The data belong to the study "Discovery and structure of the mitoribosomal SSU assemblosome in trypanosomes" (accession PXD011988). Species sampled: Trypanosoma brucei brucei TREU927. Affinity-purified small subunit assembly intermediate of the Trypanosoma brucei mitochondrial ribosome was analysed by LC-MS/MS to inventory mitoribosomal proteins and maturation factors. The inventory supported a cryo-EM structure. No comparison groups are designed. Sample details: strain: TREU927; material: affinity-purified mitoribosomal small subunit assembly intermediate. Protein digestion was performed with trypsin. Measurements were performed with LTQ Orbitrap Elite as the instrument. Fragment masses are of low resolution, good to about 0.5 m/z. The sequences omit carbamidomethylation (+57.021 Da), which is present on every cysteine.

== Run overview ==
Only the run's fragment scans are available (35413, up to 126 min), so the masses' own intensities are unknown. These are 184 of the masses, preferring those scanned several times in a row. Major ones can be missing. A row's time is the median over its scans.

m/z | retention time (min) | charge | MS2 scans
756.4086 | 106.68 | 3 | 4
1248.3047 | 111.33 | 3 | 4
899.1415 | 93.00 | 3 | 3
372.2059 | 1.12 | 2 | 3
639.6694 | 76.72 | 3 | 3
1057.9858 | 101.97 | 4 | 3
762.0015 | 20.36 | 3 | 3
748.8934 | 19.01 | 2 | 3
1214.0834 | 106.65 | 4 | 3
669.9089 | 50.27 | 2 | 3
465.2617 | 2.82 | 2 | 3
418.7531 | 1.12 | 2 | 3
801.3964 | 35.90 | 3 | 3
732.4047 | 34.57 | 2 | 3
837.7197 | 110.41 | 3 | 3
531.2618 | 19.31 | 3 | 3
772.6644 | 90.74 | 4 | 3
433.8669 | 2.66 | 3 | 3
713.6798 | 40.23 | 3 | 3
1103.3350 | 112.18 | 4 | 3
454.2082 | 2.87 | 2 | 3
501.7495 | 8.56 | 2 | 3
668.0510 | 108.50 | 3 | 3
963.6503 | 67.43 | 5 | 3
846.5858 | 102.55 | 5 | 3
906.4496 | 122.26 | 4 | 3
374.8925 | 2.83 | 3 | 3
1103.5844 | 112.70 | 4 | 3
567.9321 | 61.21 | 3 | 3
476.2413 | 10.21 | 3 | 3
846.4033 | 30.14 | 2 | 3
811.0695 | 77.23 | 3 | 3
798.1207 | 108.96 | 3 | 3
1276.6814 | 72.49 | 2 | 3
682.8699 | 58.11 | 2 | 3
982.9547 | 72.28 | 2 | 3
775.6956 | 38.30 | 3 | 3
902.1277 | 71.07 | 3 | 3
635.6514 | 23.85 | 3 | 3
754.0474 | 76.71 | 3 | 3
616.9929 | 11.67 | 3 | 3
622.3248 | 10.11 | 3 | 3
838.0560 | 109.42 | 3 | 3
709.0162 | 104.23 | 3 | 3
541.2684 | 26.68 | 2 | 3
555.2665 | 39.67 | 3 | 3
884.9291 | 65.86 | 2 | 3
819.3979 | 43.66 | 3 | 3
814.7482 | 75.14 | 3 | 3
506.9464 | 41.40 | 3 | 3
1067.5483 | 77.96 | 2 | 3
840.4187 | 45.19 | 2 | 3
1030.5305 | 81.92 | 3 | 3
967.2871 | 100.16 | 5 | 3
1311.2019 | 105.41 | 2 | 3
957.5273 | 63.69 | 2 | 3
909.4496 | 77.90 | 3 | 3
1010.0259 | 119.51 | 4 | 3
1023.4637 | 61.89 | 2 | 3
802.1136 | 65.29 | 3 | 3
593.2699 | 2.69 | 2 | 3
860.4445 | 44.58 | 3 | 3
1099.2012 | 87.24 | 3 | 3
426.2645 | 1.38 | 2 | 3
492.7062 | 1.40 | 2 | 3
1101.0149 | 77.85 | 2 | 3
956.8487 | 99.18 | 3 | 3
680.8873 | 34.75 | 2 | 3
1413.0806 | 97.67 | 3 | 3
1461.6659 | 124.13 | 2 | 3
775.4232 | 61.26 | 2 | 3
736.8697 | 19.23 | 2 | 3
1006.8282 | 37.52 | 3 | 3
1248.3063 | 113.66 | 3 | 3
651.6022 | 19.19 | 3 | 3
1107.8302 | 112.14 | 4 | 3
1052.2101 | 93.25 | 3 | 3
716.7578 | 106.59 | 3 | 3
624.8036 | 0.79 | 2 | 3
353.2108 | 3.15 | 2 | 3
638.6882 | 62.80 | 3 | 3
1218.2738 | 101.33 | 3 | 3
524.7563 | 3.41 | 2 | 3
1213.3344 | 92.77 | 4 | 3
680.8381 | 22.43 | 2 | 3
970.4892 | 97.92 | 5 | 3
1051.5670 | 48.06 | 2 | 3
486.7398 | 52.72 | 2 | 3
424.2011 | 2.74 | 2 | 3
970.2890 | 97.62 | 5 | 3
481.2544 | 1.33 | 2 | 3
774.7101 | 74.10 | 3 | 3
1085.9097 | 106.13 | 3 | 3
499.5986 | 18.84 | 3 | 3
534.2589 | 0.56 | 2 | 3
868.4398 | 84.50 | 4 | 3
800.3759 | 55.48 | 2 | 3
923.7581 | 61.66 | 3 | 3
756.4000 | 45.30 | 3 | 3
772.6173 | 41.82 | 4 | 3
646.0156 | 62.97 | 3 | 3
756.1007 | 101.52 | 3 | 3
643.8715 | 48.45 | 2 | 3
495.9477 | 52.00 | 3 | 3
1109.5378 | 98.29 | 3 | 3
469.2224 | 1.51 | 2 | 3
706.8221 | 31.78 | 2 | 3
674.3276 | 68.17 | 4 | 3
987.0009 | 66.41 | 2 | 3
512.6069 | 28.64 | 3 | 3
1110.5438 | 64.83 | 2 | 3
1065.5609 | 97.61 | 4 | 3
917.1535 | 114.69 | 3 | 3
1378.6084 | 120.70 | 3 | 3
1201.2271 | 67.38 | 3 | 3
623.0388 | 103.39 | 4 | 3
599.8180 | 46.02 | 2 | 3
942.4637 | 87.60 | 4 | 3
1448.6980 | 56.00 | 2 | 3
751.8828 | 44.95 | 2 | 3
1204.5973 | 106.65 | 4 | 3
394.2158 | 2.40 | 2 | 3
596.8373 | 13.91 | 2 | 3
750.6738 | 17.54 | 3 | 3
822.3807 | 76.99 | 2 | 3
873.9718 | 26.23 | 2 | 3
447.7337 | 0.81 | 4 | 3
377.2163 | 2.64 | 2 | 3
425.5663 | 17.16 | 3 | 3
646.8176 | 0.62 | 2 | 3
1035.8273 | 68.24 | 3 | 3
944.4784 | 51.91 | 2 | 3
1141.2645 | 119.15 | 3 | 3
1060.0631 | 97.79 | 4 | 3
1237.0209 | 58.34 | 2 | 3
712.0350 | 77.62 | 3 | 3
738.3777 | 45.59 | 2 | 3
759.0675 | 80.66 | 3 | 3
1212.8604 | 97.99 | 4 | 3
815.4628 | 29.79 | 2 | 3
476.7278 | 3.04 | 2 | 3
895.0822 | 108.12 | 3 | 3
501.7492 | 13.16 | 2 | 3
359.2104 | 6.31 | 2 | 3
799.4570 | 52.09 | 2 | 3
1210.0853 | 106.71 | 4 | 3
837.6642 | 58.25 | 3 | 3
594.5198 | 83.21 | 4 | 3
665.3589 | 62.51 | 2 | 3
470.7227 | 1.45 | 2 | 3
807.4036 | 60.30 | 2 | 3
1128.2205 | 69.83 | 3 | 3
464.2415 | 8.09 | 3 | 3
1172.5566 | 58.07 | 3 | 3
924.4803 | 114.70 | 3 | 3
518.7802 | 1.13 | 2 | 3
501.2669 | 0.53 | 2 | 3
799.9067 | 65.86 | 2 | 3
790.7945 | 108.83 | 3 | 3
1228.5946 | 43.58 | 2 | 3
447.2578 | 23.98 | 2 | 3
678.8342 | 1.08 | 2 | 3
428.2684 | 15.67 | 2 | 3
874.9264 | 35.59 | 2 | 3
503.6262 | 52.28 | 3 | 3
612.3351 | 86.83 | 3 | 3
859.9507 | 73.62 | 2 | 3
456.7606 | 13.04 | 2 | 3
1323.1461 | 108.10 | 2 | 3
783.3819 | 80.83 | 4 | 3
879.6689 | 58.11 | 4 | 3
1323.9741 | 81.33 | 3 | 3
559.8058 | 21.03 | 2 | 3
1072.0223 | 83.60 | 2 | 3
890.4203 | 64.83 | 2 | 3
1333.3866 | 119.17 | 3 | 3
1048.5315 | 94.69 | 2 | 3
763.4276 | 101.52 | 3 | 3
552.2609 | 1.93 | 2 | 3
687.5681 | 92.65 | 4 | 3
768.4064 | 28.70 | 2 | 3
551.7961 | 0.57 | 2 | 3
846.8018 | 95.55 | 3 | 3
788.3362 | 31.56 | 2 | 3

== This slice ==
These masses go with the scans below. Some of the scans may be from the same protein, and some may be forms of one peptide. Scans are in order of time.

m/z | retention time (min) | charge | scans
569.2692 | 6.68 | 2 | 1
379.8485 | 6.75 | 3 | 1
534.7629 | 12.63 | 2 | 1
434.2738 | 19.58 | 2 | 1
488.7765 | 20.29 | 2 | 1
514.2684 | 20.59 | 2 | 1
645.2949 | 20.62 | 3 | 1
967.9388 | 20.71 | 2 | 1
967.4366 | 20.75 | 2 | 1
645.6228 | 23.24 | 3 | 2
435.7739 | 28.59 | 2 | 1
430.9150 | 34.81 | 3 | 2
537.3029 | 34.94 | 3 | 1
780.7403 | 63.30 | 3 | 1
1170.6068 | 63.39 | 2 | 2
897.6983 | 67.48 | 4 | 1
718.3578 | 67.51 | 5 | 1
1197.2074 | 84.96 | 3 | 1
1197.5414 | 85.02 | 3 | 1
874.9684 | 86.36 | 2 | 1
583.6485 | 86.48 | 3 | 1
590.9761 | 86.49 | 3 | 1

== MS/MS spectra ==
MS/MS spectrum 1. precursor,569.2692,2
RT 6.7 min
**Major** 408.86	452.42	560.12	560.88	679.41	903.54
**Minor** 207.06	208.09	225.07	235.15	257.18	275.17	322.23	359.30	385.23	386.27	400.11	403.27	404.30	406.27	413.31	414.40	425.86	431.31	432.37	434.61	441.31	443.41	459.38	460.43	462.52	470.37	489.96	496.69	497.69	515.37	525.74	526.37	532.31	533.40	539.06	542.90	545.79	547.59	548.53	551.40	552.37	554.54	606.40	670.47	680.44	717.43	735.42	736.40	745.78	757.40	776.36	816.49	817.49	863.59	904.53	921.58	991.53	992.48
Peak labels: 275.17 y3, 403.27 y4, 532.31 y5, 679.41 y6, 816.49 y7, 408.86 y7++, 903.54 y8, 452.42 y8++, 235.15 b2, 322.23 b3, 459.38 b4, 606.40 b5, 735.42 b6, 863.59 b7, 991.53 b9, 385.23 y4-H2O, 386.27 y4-NH3, 515.37 y5-NH3, 443.41 y8-H2O++, 441.31 b4-H2O, 207.06 a2, 431.31 a4, 560.12 prec-H2O++, 404.30 y4 iso1, 533.40 y5 iso1, 680.44 y6 iso1, 736.40 b6 iso1, 817.49 y7 iso1, 904.53 y8 iso1, 992.48 b9 iso1
Likeliest peptide: SFSHFEQGAK
How sure: confident
Protein: Methyltransferase (Tb11.02.5100, Q384U7)

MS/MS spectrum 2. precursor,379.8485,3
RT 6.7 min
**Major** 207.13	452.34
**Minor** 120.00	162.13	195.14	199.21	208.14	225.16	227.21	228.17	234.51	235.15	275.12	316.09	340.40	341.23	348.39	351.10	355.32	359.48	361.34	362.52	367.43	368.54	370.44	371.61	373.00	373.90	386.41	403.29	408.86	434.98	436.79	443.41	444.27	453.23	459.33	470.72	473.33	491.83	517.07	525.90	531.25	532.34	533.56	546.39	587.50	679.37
Same neutral mass as scan 1, in a different charge state and at about the same time. Recurring here: scan 1's b2, y7++ and y8++.
Peak labels: 340.40 y6++, 408.86 y7++, 452.34 y8++, 525.90 y9++, 235.15 b2, 207.13 a2, 120.00 imm. F
Likeliest peptide: SFSHFEQGAK
How sure: confident
Protein: Methyltransferase (Tb11.02.5100, Q384U7)

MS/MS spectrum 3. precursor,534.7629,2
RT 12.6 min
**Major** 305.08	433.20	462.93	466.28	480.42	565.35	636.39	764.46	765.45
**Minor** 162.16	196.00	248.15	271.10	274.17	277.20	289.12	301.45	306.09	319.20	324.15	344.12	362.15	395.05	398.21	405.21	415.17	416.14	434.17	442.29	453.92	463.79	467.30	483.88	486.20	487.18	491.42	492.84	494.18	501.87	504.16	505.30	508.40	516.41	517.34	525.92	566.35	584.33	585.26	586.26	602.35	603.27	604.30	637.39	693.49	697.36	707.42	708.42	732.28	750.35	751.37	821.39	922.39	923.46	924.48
Peak labels: 248.15 y2, 319.20 y3, 466.28 y4, 565.35 y5, 636.39 y6, 707.42 y7, 764.46 y8, 924.48 y9, 462.93 y9++, 491.42 y10++, 305.08 b3, 362.15 b4, 433.20 b5, 504.16 b6, 603.27 b7, 750.35 b8, 821.39 b9, 922.39 b10, 453.92 y9-H2O++, 344.12 b4-H2O, 415.17 b5-H2O, 486.20 b6-H2O, 585.26 b7-H2O, 732.28 b8-H2O, 277.20 a3, 405.21 a5, 416.14 b5-H2O iso1, 434.17 b5 iso1, 467.30 y4 iso1, 487.18 b6-H2O iso1, 505.30 b6 iso1, 566.35 y5 iso1, 586.26 b7-H2O iso1, 604.30 b7 iso1, 637.39 y6 iso1, 708.42 y7 iso1, 751.37 b8 iso1, 765.45 y8 iso1
Likeliest peptide: SGCGAAVFATK
How sure: confident
Protein: Methyltransferase (Tb11.02.5100, Q384U7)

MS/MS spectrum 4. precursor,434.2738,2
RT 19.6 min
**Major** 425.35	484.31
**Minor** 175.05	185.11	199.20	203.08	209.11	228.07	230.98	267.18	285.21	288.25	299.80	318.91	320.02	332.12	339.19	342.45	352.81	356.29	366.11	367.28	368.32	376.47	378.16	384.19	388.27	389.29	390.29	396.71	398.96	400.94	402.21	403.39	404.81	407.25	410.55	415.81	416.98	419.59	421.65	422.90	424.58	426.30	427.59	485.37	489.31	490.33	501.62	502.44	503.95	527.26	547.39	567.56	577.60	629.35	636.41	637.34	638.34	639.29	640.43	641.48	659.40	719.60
Peak labels: 175.05 y1, 484.31 y4, 640.43 y6, 228.07 b2, 384.19 b4, 267.18 b3-H2O, 366.11 b4-H2O, 425.35 prec-H2O++, 485.37 y4 iso1, 641.48 y6 iso1
Likeliest peptide: LNGVPIVR
How sure: fairly confident
Protein: Methyltransferase (Tb11.02.5100, Q384U7)

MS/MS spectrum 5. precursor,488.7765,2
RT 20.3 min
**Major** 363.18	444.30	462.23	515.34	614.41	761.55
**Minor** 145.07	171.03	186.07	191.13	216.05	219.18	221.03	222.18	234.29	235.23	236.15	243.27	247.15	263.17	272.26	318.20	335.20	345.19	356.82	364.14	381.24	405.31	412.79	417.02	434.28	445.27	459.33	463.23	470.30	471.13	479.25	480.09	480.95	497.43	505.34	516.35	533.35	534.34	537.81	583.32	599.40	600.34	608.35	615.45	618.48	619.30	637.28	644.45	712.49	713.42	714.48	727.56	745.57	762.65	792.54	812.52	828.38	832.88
Peak labels: 444.30 y4, 515.34 y5, 614.41 y6, 761.55 y7, 381.24 y7++, 417.02 y8++, 145.07 b2, 216.05 b3, 363.18 b4, 462.23 b5, 533.35 b6, 345.19 b4-H2O, 812.52 b9-H2O, 335.20 a4, 434.28 a5, 505.34 a6, 364.14 b4 iso1, 463.23 b5 iso1, 516.35 y5 iso1, 534.34 b6 iso1, 615.45 y6 iso1, 762.65 y7 iso1
Likeliest peptide: SGAFVAPLSK
How sure: confident
Protein: Methyltransferase (Tb11.02.5100, Q384U7)

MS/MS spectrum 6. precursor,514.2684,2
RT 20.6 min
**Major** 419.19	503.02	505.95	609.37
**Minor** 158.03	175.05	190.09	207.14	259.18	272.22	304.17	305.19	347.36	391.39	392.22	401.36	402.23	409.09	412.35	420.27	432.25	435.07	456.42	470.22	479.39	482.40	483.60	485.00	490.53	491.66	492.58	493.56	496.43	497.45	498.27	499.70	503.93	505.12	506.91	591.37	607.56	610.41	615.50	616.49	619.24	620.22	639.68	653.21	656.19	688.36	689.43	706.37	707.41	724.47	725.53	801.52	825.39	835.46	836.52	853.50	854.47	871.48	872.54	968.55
Peak labels: 175.05 y1, 409.09 y3, 609.37 y5, 724.47 y6, 871.48 y7, 419.19 b3, 619.24 b5, 706.37 b6, 853.50 b7, 158.03 y1-NH3, 392.22 y3-NH3, 402.23 b3-NH3, 688.36 b6-H2O, 835.46 b7-H2O, 836.52 b7-NH3, 420.27 b3 iso1, 610.41 y5 iso1, 620.22 b5 iso1, 725.53 y6 iso1, 872.54 y7 iso1
Likeliest peptide: RFDSISFR
How sure: confident
Protein: Methyltransferase (Tb11.02.5100, Q384U7)

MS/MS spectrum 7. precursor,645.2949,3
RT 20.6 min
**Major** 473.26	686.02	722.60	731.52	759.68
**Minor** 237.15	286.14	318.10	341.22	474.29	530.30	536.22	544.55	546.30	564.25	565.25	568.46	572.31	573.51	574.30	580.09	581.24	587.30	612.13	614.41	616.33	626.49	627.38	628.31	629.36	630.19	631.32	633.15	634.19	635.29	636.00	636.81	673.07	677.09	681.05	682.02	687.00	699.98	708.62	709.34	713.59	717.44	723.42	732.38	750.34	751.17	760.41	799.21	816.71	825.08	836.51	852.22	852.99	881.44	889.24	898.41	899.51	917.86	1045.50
Peak labels: 473.26 y4, 572.31 y5, 629.36 y6, 686.02 y13++, 759.68 y14++, 825.08 y15++, 286.14 b3, 564.25 b5, 682.02 b13++, 731.52 b14++, 546.30 b5-H2O, 673.07 b13-H2O++, 722.60 b14-H2O++, 474.29 y4 iso1, 565.25 b5 iso1
Likeliest peptide: VGEMFPDKDDGNGVPNSR
How sure: confident
Protein: Methyltransferase (Tb11.02.5100, Q384U7)

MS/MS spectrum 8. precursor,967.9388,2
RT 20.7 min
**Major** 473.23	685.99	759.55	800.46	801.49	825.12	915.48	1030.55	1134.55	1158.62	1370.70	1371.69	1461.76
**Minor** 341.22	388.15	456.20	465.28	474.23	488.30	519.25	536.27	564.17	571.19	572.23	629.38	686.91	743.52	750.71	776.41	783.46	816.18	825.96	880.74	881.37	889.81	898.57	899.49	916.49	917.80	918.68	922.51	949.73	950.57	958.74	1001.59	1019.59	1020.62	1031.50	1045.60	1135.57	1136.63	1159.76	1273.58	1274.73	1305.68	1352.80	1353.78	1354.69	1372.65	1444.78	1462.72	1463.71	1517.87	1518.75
Peak labels: 473.23 y4, 629.38 y6, 743.52 y7, 800.46 y8, 915.48 y9, 1030.55 y10, 1158.62 y11, 1273.58 y12, 1370.70 y13, 685.99 y13++, 1517.87 y14, 759.55 y14++, 825.12 y15++, 889.81 y16++, 564.17 b5, 776.41 b7, 1019.59 b9, 1134.55 b10, 1305.68 b12, 1461.76 b14, 456.20 y4-NH3, 783.46 y8-NH3, 1352.80 y13-H2O, 1001.59 b9-H2O, 1444.78 b14-NH3, 536.27 a5, 958.74 prec-H2O++, 474.23 y4 iso1, 801.49 y8 iso1, 916.49 y9 iso1, 1020.62 b9 iso1, 1031.50 y10 iso1, 1135.57 b10 iso1, 1159.76 y11 iso1, 1274.73 y12 iso1, 1371.69 y13 iso1, 1462.72 b14 iso1, 1518.75 y14 iso1
Likeliest peptide: VGEMFPDKDDGNGVPNSR selected as M+1
How sure: confident
Protein: Methyltransferase (Tb11.02.5100, Q384U7)

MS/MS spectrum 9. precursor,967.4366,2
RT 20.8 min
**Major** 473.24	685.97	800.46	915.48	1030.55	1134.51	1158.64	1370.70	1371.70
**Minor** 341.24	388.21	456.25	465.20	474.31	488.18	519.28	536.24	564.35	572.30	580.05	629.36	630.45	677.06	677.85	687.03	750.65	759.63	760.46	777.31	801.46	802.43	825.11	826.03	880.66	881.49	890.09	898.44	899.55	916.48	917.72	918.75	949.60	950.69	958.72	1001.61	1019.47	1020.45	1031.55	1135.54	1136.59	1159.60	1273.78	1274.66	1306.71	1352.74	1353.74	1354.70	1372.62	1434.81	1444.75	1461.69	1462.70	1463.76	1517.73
Same neutral mass as scan 7, at another charge and at about the same time. The peaks in common include scan 7's b5, y4, y5, y6, y13++, y14++ and y15++.
Peak labels: 473.24 y4, 572.30 y5, 629.36 y6, 800.46 y8, 915.48 y9, 1030.55 y10, 1158.64 y11, 580.05 y11++, 1273.78 y12, 1370.70 y13, 685.97 y13++, 1517.73 y14, 759.63 y14++, 825.11 y15++, 564.35 b5, 1019.47 b9, 1134.51 b10, 1461.69 b14, 456.25 y4-NH3, 898.44 y9-NH3, 1352.74 y13-H2O, 1353.74 y13-NH3, 1001.61 b9-H2O, 1444.75 b14-NH3, 536.24 a5, 880.66 b17++ or y16-H2O++, 474.31 y4 iso1, 630.45 y6 iso1, 801.46 y8 iso1, 899.55 y9-NH3 iso1, 916.48 y9 iso1, 1020.45 b9 iso1, 1031.55 y10 iso1, 1135.54 b10 iso1, 1159.60 y11 iso1, 1274.66 y12 iso1, 1354.70 y13-NH3 iso1, 1371.70 y13 iso1, 1462.70 b14 iso1
Likeliest peptide: VGEMFPDKDDGNGVPNSR
How sure: confident
Protein: Methyltransferase (Tb11.02.5100, Q384U7)

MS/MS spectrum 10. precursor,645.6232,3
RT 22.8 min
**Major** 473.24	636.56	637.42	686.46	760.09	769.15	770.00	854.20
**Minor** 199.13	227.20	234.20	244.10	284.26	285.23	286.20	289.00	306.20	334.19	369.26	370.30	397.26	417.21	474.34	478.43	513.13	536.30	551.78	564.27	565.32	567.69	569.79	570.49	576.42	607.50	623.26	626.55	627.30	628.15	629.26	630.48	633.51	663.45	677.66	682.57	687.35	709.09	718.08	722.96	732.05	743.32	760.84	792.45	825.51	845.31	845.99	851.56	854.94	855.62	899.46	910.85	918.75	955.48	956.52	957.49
Against scan 7, the neutral mass is about 0.98 Da heavier. The peaks in common include that scan's b3, b5, y4, y13++, y14++ and y15++.
Peak labels: 473.24 y4, 686.46 y13++, 760.09 y14++, 825.51 y15++, 286.20 b3, 417.21 b4, 564.27 b5, 682.57 b13++, 732.05 b14++, 244.10 y2-H2O, 474.34 y4 iso1, 565.32 b5 iso1
Likeliest peptide: VGEMFPDKDDGN[Deamidated]GVPNSR
How sure: leaning
Protein: Methyltransferase (Tb11.02.5100, Q384U7), if the peptide is right

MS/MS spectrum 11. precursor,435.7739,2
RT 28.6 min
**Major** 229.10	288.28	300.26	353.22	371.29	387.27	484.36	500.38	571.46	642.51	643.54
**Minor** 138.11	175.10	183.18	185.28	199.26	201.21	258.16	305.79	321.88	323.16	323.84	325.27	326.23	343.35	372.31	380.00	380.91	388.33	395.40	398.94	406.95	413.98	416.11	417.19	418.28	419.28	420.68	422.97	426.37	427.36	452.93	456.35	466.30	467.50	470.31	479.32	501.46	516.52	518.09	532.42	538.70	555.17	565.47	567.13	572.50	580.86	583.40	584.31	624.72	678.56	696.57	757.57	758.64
Peak labels: 175.10 y1, 288.28 y2, 387.27 y3, 500.38 y4, 571.46 y5, 642.51 y6, 321.88 y6++, 757.57 y7, 229.10 b2, 300.26 b3, 371.29 b4, 484.36 b5, 583.40 b6, 696.57 b7, 353.22 b4-H2O, 466.30 b5-H2O, 565.47 b6-H2O, 678.56 b7-H2O, 201.21 a2, 456.35 a5, 372.31 b4 iso1, 388.33 y3 iso1, 501.46 y4 iso1, 572.50 y5 iso1, 584.31 b6 iso1, 643.54 y6 iso1, 758.64 y7 iso1
Likeliest peptide: LDAALVIR
How sure: confident
Protein: Methyltransferase (Tb11.02.5100, Q384U7)

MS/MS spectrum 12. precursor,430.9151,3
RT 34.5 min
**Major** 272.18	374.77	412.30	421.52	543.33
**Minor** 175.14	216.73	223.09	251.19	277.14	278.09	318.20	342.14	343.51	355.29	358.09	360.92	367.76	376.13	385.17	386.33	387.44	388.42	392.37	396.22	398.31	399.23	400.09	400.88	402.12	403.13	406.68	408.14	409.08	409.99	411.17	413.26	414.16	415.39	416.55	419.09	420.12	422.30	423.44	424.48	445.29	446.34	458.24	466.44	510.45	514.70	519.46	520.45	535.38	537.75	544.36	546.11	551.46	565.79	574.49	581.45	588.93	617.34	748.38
Peak labels: 175.14 y1, 446.34 y4, 543.33 y5, 272.18 y5++, 251.19 b2, 445.29 b4, 748.38 b7, 374.77 b7++, 423.44 b8++, 223.09 a2 or b4++, 544.36 y5 iso1
Likeliest peptide: IHPPFGVPALSR
How sure: confident
Protein: Methyltransferase (Tb11.02.5100, Q384U7)

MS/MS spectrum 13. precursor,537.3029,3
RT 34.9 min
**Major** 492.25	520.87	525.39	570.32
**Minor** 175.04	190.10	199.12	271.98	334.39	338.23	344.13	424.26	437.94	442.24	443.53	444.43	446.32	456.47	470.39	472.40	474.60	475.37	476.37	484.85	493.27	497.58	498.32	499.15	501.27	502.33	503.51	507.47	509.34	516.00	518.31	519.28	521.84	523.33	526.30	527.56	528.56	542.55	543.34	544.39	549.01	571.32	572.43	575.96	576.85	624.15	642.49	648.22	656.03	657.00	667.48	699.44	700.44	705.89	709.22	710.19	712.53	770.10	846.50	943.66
Against scan 12, this peptide measures about 319.16 Da heavier. Shared peaks include that scan's y1 and y5. Moved by the same mass: that scan's b2 to 570.32 (b4 here).
Peak labels: 175.04 y1, 543.34 y5, 642.49 y6, 943.66 y9, 472.40 y9++, 520.87 y10++, 570.32 b4, 667.48 b5, 334.39 b5++, 456.47 b7++, 484.85 b8++, 525.39 b9-H2O++ or y5-H2O, 544.39 y5 iso1, 571.32 b4 iso1
Likeliest peptide: YRIHPPFGVPALSR
How sure: confident
Protein: Methyltransferase (Tb11.02.5100, Q384U7)

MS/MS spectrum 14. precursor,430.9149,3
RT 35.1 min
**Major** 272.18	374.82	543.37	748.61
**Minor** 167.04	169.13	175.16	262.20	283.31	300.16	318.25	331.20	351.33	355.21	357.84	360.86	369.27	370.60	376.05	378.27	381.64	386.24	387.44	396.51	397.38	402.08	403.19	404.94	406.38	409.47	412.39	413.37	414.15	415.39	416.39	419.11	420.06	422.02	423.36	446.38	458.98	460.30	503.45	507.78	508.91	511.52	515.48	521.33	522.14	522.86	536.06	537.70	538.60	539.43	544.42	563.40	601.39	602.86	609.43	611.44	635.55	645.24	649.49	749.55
The same precursor as scan 12. The peaks in common include that scan's b7, b7++, b8++, y4, y5 and y5++.
Peak labels: 446.38 y4, 543.37 y5, 272.18 y5++, 649.49 b6, 748.61 b7, 374.82 b7++, 423.36 b8++, 515.48 b10++, 544.42 y5 iso1, 749.55 b7 iso1
Likeliest peptide: IHPPFGVPALSR
How sure: fairly confident
Protein: Methyltransferase (Tb11.02.5100, Q384U7)

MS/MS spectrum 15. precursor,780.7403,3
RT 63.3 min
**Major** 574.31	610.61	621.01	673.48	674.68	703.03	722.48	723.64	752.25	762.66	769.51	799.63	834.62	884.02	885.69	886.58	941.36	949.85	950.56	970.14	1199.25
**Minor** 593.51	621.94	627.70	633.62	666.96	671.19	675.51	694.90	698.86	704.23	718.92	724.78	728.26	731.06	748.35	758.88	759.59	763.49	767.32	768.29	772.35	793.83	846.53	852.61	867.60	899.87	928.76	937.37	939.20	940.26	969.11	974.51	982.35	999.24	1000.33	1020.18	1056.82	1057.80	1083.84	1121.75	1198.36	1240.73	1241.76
Peak labels: 574.31 y5, 673.48 y6, 593.51 b5, 722.48 b6, 885.69 b7, 627.70 b11++, 834.62 b15++, 884.02 b16++, 969.11 b18++, 1083.84 b20++, 867.60 b7-H2O, 671.19 b12++ or y13-H2O++, 886.58 b7 iso1
Likeliest peptide: YLTQSEYPALSSIDVVGLQTR
How sure: fairly confident
Protein: Methyltransferase (Tb11.02.5100, Q384U7)

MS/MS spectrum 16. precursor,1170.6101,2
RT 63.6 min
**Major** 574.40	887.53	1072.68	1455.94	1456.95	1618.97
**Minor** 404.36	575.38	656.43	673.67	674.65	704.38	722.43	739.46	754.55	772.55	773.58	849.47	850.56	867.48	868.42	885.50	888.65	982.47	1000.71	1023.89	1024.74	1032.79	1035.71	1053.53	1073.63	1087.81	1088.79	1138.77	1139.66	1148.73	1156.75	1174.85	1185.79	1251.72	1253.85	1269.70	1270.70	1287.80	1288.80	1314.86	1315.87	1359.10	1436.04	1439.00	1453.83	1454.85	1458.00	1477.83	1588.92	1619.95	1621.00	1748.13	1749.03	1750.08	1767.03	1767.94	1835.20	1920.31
The same neutral mass as scan 15, at another charge and at about the same time. The peaks in common include scan 15's b6, b7, y5 and y6.
Peak labels: 404.36 y3, 574.40 y5, 673.67 y6, 772.55 y7, 887.53 y8, 1000.71 y9, 1087.81 y10, 1174.85 y11, 1287.80 y12, 1455.94 y14, 1618.97 y15, 1748.13 y16, 1032.79 y19++, 722.43 b6, 885.50 b7, 982.47 b8, 1053.53 b9, 1453.83 b13, 1767.03 b16, 656.43 y6-NH3, 754.55 y7-H2O, 1156.75 y11-H2O, 1439.00 y14-NH3, 704.38 b6-H2O, 867.48 b7-H2O, 1035.71 b9-H2O, 1148.73 b10-H2O, 1749.03 b16-H2O, 1750.08 b16-NH3, 674.65 y6 iso1, 773.58 y7 iso1, 888.65 y8 iso1, 1088.79 y10 iso1, 1288.80 y12 iso1, 1456.95 y14 iso1, 1619.95 y15 iso1, 1767.94 b16 iso1
Likeliest peptide: YLTQSEYPALSSIDVVGLQTR
How sure: confident
Protein: Methyltransferase (Tb11.02.5100, Q384U7)

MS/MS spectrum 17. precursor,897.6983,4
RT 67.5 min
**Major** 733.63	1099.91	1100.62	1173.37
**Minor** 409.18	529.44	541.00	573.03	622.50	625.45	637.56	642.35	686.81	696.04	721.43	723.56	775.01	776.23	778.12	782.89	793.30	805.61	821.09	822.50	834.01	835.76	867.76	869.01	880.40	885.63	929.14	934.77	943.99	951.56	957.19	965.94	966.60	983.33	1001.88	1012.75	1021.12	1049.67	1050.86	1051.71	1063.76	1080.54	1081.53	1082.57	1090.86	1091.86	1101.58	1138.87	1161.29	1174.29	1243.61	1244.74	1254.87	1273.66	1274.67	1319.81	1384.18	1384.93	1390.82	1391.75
Peak labels: 529.44 y4, 805.61 y6, 1049.67 y8, 1099.91 y18++, 733.63 y18+++, 1173.37 y19++, 1254.87 y20++, 723.56 b5, 822.50 b6, 951.56 b7, 1080.54 b8, 1243.61 b9, 1390.82 b10, 1100.62 b26+++, 625.45 y5-NH3, 1090.86 y18-H2O++, 782.89 y19+++ or y12++, 1244.74 b9 iso1, 1391.75 b10 iso1
Likeliest peptide: RFQQYVEEYFPVAEHTHLTYDEYLQLLR
How sure: confident
Protein: Methyltransferase (Tb11.02.5100, Q384U7)

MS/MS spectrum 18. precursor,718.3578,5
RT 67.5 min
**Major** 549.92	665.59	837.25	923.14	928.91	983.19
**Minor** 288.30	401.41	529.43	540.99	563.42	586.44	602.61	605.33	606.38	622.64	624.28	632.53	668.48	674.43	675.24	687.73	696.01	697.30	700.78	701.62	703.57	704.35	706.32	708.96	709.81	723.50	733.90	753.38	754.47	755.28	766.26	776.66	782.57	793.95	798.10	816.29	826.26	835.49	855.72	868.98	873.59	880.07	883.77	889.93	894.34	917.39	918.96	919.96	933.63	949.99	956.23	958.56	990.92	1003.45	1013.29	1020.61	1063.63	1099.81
Same neutral mass as scan 17, in a different charge state and at about the same time. The peaks in common include scan 17's b5, y4 and y18++.
Peak labels: 288.30 y2, 401.41 y3, 529.43 y4, 1099.81 y18++, 923.14 y22+++, 723.50 b5, 540.99 b8++, 696.01 b10++, 793.95 b12++, 928.91 b22+++, 983.19 b23+++, 1020.61 b24+++, 706.32 b5-NH3, 782.57 y12++ or y19+++, 1063.63 b8-NH3 or b25+++
Likeliest peptide: RFQQYVEEYFPVAEHTHLTYDEYLQLLR
How sure: confident
Protein: Methyltransferase (Tb11.02.5100, Q384U7)

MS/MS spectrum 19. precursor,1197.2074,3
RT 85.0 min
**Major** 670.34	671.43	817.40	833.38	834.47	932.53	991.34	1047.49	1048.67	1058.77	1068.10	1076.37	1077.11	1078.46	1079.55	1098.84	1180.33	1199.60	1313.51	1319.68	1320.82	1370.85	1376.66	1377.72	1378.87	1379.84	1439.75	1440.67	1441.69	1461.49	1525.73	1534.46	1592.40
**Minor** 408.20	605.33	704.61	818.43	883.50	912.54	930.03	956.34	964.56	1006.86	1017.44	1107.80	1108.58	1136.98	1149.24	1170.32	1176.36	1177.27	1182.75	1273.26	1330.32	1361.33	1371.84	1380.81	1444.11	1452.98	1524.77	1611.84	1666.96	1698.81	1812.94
Peak labels: 408.20 y3, 670.34 y5, 833.38 y6, 964.56 y7, 1078.46 y8, 1319.68 y10, 1376.66 y11, 1076.37 y18++, 1444.11 y24++, 605.33 b4, 817.40 b6, 932.53 b7, 1047.49 b8, 1439.75 b11, 1107.80 b18++, 1313.51 b22++, 1534.46 b25++, 1079.55 y8 iso1, 1377.72 y11 iso1, 1440.67 b11 iso1
Likeliest peptide: RDFWVLDDYNDPELNSSFGIQNMYFDNFK
How sure: confident
Protein: Methyltransferase (Tb11.02.5100, Q384U7)

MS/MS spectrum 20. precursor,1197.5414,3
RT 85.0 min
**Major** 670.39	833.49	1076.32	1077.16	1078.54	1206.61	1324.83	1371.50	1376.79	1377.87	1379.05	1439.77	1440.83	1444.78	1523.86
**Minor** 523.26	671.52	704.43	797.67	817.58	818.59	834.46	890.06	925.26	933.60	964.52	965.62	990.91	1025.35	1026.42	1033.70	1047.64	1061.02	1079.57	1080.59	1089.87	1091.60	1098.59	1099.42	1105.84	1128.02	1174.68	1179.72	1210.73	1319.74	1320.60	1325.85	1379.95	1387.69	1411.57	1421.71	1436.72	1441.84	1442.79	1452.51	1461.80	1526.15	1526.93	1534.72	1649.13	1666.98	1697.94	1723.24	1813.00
Peak labels: 523.26 y4, 670.39 y5, 833.49 y6, 964.52 y7, 1078.54 y8, 1206.61 y9, 1319.74 y10, 1376.79 y11, 1523.86 y12, 1697.94 y14, 1076.32 y18++, 704.43 b5, 817.58 b6, 1047.64 b8, 1210.73 b9, 1324.83 b10, 1439.77 b11, 890.06 b14++, 990.91 b16++, 1649.13 b27++, 1421.71 b11-H2O, 1098.59 b18-H2O++, 671.52 y5 iso1, 834.46 y6 iso1, 1079.57 y8 iso1, 1320.60 y10 iso1, 1325.85 b10 iso1, 1377.87 y11 iso1, 1440.83 b11 iso1
Likeliest peptide: RDFWVLDDYNDPELNSSFGIQNMYFDNFK selected as M+1
How sure: tentative
Could also be: RDFWVLDDYNDPELN[Deamidated]SSFGIQNMYFDNFK (doubtful); RDFWVLDDYN[Deamidated]DPELNSSFGIQNMYFDNFK (doubtful)
Protein: Methyltransferase (Tb11.02.5100, Q384U7)

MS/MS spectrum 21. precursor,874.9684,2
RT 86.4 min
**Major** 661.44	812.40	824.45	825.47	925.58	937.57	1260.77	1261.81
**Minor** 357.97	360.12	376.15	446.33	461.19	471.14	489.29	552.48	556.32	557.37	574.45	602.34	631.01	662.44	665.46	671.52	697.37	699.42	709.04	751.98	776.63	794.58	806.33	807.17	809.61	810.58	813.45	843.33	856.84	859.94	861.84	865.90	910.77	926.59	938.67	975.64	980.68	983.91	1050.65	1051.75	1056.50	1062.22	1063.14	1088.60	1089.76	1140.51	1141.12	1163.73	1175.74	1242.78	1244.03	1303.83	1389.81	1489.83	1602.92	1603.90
Peak labels: 446.33 y3, 574.45 y4, 661.44 y5, 824.45 y6, 937.57 y7, 1050.65 y8, 1163.73 y9, 1260.77 y10, 631.01 y10++, 1389.81 y11, 360.12 b3, 489.29 b4, 699.42 b6, 812.40 b7, 925.58 b8, 1088.60 b9, 1175.74 b10, 1303.83 b11, 1489.83 b12, 1602.92 b13, 556.32 y4-H2O, 557.37 y4-NH3, 1242.78 y10-H2O, 794.58 b7-H2O, 461.19 a4, 671.52 a6, 662.44 y5 iso1, 813.45 b7 iso1, 825.47 y6 iso1, 926.59 b8 iso1, 938.67 y7 iso1, 1051.75 y8 iso1, 1089.76 b9 iso1, 1261.81 y10 iso1, 1603.90 b13 iso1
Likeliest peptide: IDMEPLLLYSQWLK
How sure: confident
Protein: Methyltransferase (Tb11.02.5100, Q384U7)

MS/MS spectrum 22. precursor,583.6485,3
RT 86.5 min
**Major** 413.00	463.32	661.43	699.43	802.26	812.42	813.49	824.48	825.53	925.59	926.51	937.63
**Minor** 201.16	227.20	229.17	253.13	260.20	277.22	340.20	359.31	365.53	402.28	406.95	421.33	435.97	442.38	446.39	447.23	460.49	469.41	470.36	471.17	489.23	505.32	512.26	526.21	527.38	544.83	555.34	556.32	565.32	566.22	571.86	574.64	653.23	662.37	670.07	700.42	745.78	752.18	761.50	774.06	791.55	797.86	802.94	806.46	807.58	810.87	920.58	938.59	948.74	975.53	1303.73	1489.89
The same neutral mass as scan 21, in a different charge state and at about the same time. The peaks in common include scan 21's b7, b8, b11, b12, y3, y5, y6 and y7.
Peak labels: 260.20 y2, 446.39 y3, 661.43 y5, 824.48 y6, 413.00 y6++, 937.63 y7, 469.41 y7++, 526.21 y8++, 229.17 b2, 489.23 b4, 699.43 b6, 812.42 b7, 406.95 b7++, 925.59 b8, 463.32 b8++, 544.83 b9++, 1303.73 b11, 1489.89 b12, 745.78 b12++, 802.26 b13++, 806.46 y6-H2O, 920.58 y7-NH3, 460.49 y7-H2O++, 201.16 a2, 447.23 y3 iso1, 662.37 y5 iso1, 700.42 b6 iso1, 813.49 b7 iso1, 825.53 y6 iso1, 926.51 b8 iso1, 938.59 y7 iso1
Likeliest peptide: IDMEPLLLYSQWLK
How sure: confident
Protein: Methyltransferase (Tb11.02.5100, Q384U7)

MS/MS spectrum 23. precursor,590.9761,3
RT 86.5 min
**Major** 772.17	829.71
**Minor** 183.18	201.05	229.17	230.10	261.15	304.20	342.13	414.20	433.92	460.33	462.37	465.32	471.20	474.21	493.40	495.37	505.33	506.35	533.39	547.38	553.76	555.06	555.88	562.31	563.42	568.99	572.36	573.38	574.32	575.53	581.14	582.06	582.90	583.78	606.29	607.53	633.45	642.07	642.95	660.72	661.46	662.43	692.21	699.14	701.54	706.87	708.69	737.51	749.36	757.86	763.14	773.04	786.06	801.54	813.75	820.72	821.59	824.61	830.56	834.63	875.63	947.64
Against scan 22, the neutral mass is about 21.98 Da heavier. Recurring here: that scan's b2, y5 and y6. Shifted by that mass: that scan's b7 to 834.63.
Peak labels: 661.46 y5, 824.61 y6, 772.17 y12++, 829.71 y13++, 229.17 b2, 834.63 b7, 820.72 y13-H2O++
Likeliest peptide: IDMEPLLLYSQWLK with a sodium ion in place of a proton (+21.982 Da) (unlocalised)
How sure: fairly confident
Protein: Methyltransferase (Tb11.02.5100, Q384U7)

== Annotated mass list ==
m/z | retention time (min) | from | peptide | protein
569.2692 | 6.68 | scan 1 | SFSHFEQGAK | Methyltransferase (Q384U7)
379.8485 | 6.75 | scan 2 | SFSHFEQGAK | Methyltransferase (Q384U7)
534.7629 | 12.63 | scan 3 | SGCGAAVFATK | Methyltransferase (Q384U7)
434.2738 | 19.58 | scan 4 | LNGVPIVR | Methyltransferase (Q384U7)
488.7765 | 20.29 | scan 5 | SGAFVAPLSK | Methyltransferase (Q384U7)
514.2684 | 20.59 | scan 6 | RFDSISFR | Methyltransferase (Q384U7)
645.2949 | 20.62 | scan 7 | VGEMFPDKDDGNGVPNSR | Methyltransferase (Q384U7)
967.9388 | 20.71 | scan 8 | VGEMFPDKDDGNGVPNSR selected as M+1 | Methyltransferase (Q384U7)
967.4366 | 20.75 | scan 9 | VGEMFPDKDDGNGVPNSR | Methyltransferase (Q384U7)
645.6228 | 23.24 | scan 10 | VGEMFPDKDDGN[Deamidated]GVPNSR (uncertain) | Methyltransferase (Q384U7), if the peptide is right
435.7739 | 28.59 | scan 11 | LDAALVIR | Methyltransferase (Q384U7)
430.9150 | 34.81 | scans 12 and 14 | IHPPFGVPALSR | Methyltransferase (Q384U7)
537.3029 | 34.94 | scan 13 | YRIHPPFGVPALSR | Methyltransferase (Q384U7)
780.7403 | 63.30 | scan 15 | YLTQSEYPALSSIDVVGLQTR | Methyltransferase (Q384U7)
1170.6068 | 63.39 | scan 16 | YLTQSEYPALSSIDVVGLQTR | Methyltransferase (Q384U7)
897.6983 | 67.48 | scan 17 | RFQQYVEEYFPVAEHTHLTYDEYLQLLR | Methyltransferase (Q384U7)
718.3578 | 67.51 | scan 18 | RFQQYVEEYFPVAEHTHLTYDEYLQLLR | Methyltransferase (Q384U7)
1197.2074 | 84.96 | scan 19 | RDFWVLDDYNDPELNSSFGIQNMYFDNFK | Methyltransferase (Q384U7)
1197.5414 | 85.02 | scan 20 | RDFWVLDDYNDPELNSSFGIQNMYFDNFK selected as M+1 (modification uncertain) | Methyltransferase (Q384U7)
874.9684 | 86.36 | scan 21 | IDMEPLLLYSQWLK | Methyltransferase (Q384U7)
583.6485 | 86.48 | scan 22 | IDMEPLLLYSQWLK | Methyltransferase (Q384U7)
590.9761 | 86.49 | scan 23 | IDMEPLLLYSQWLK with a sodium ion in place of a proton (+21.982 Da); the site is not settled | Methyltransferase (Q384U7)

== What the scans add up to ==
- Scans 1, 2, 3, 4, 5, 6, 7, 8, 9, 11, 12, 13, 14, 15, 16, 17, 18, 19, 20, 21, 22 and 23: 13 peptides of Methyltransferase (Tb11.02.5100, Q384U7). These scans cover residues 51-60, 73-93, 105-133, 141-178, 187-214, 222-248 and 270-295 of its 553 residues. Scan 10 may belong here too.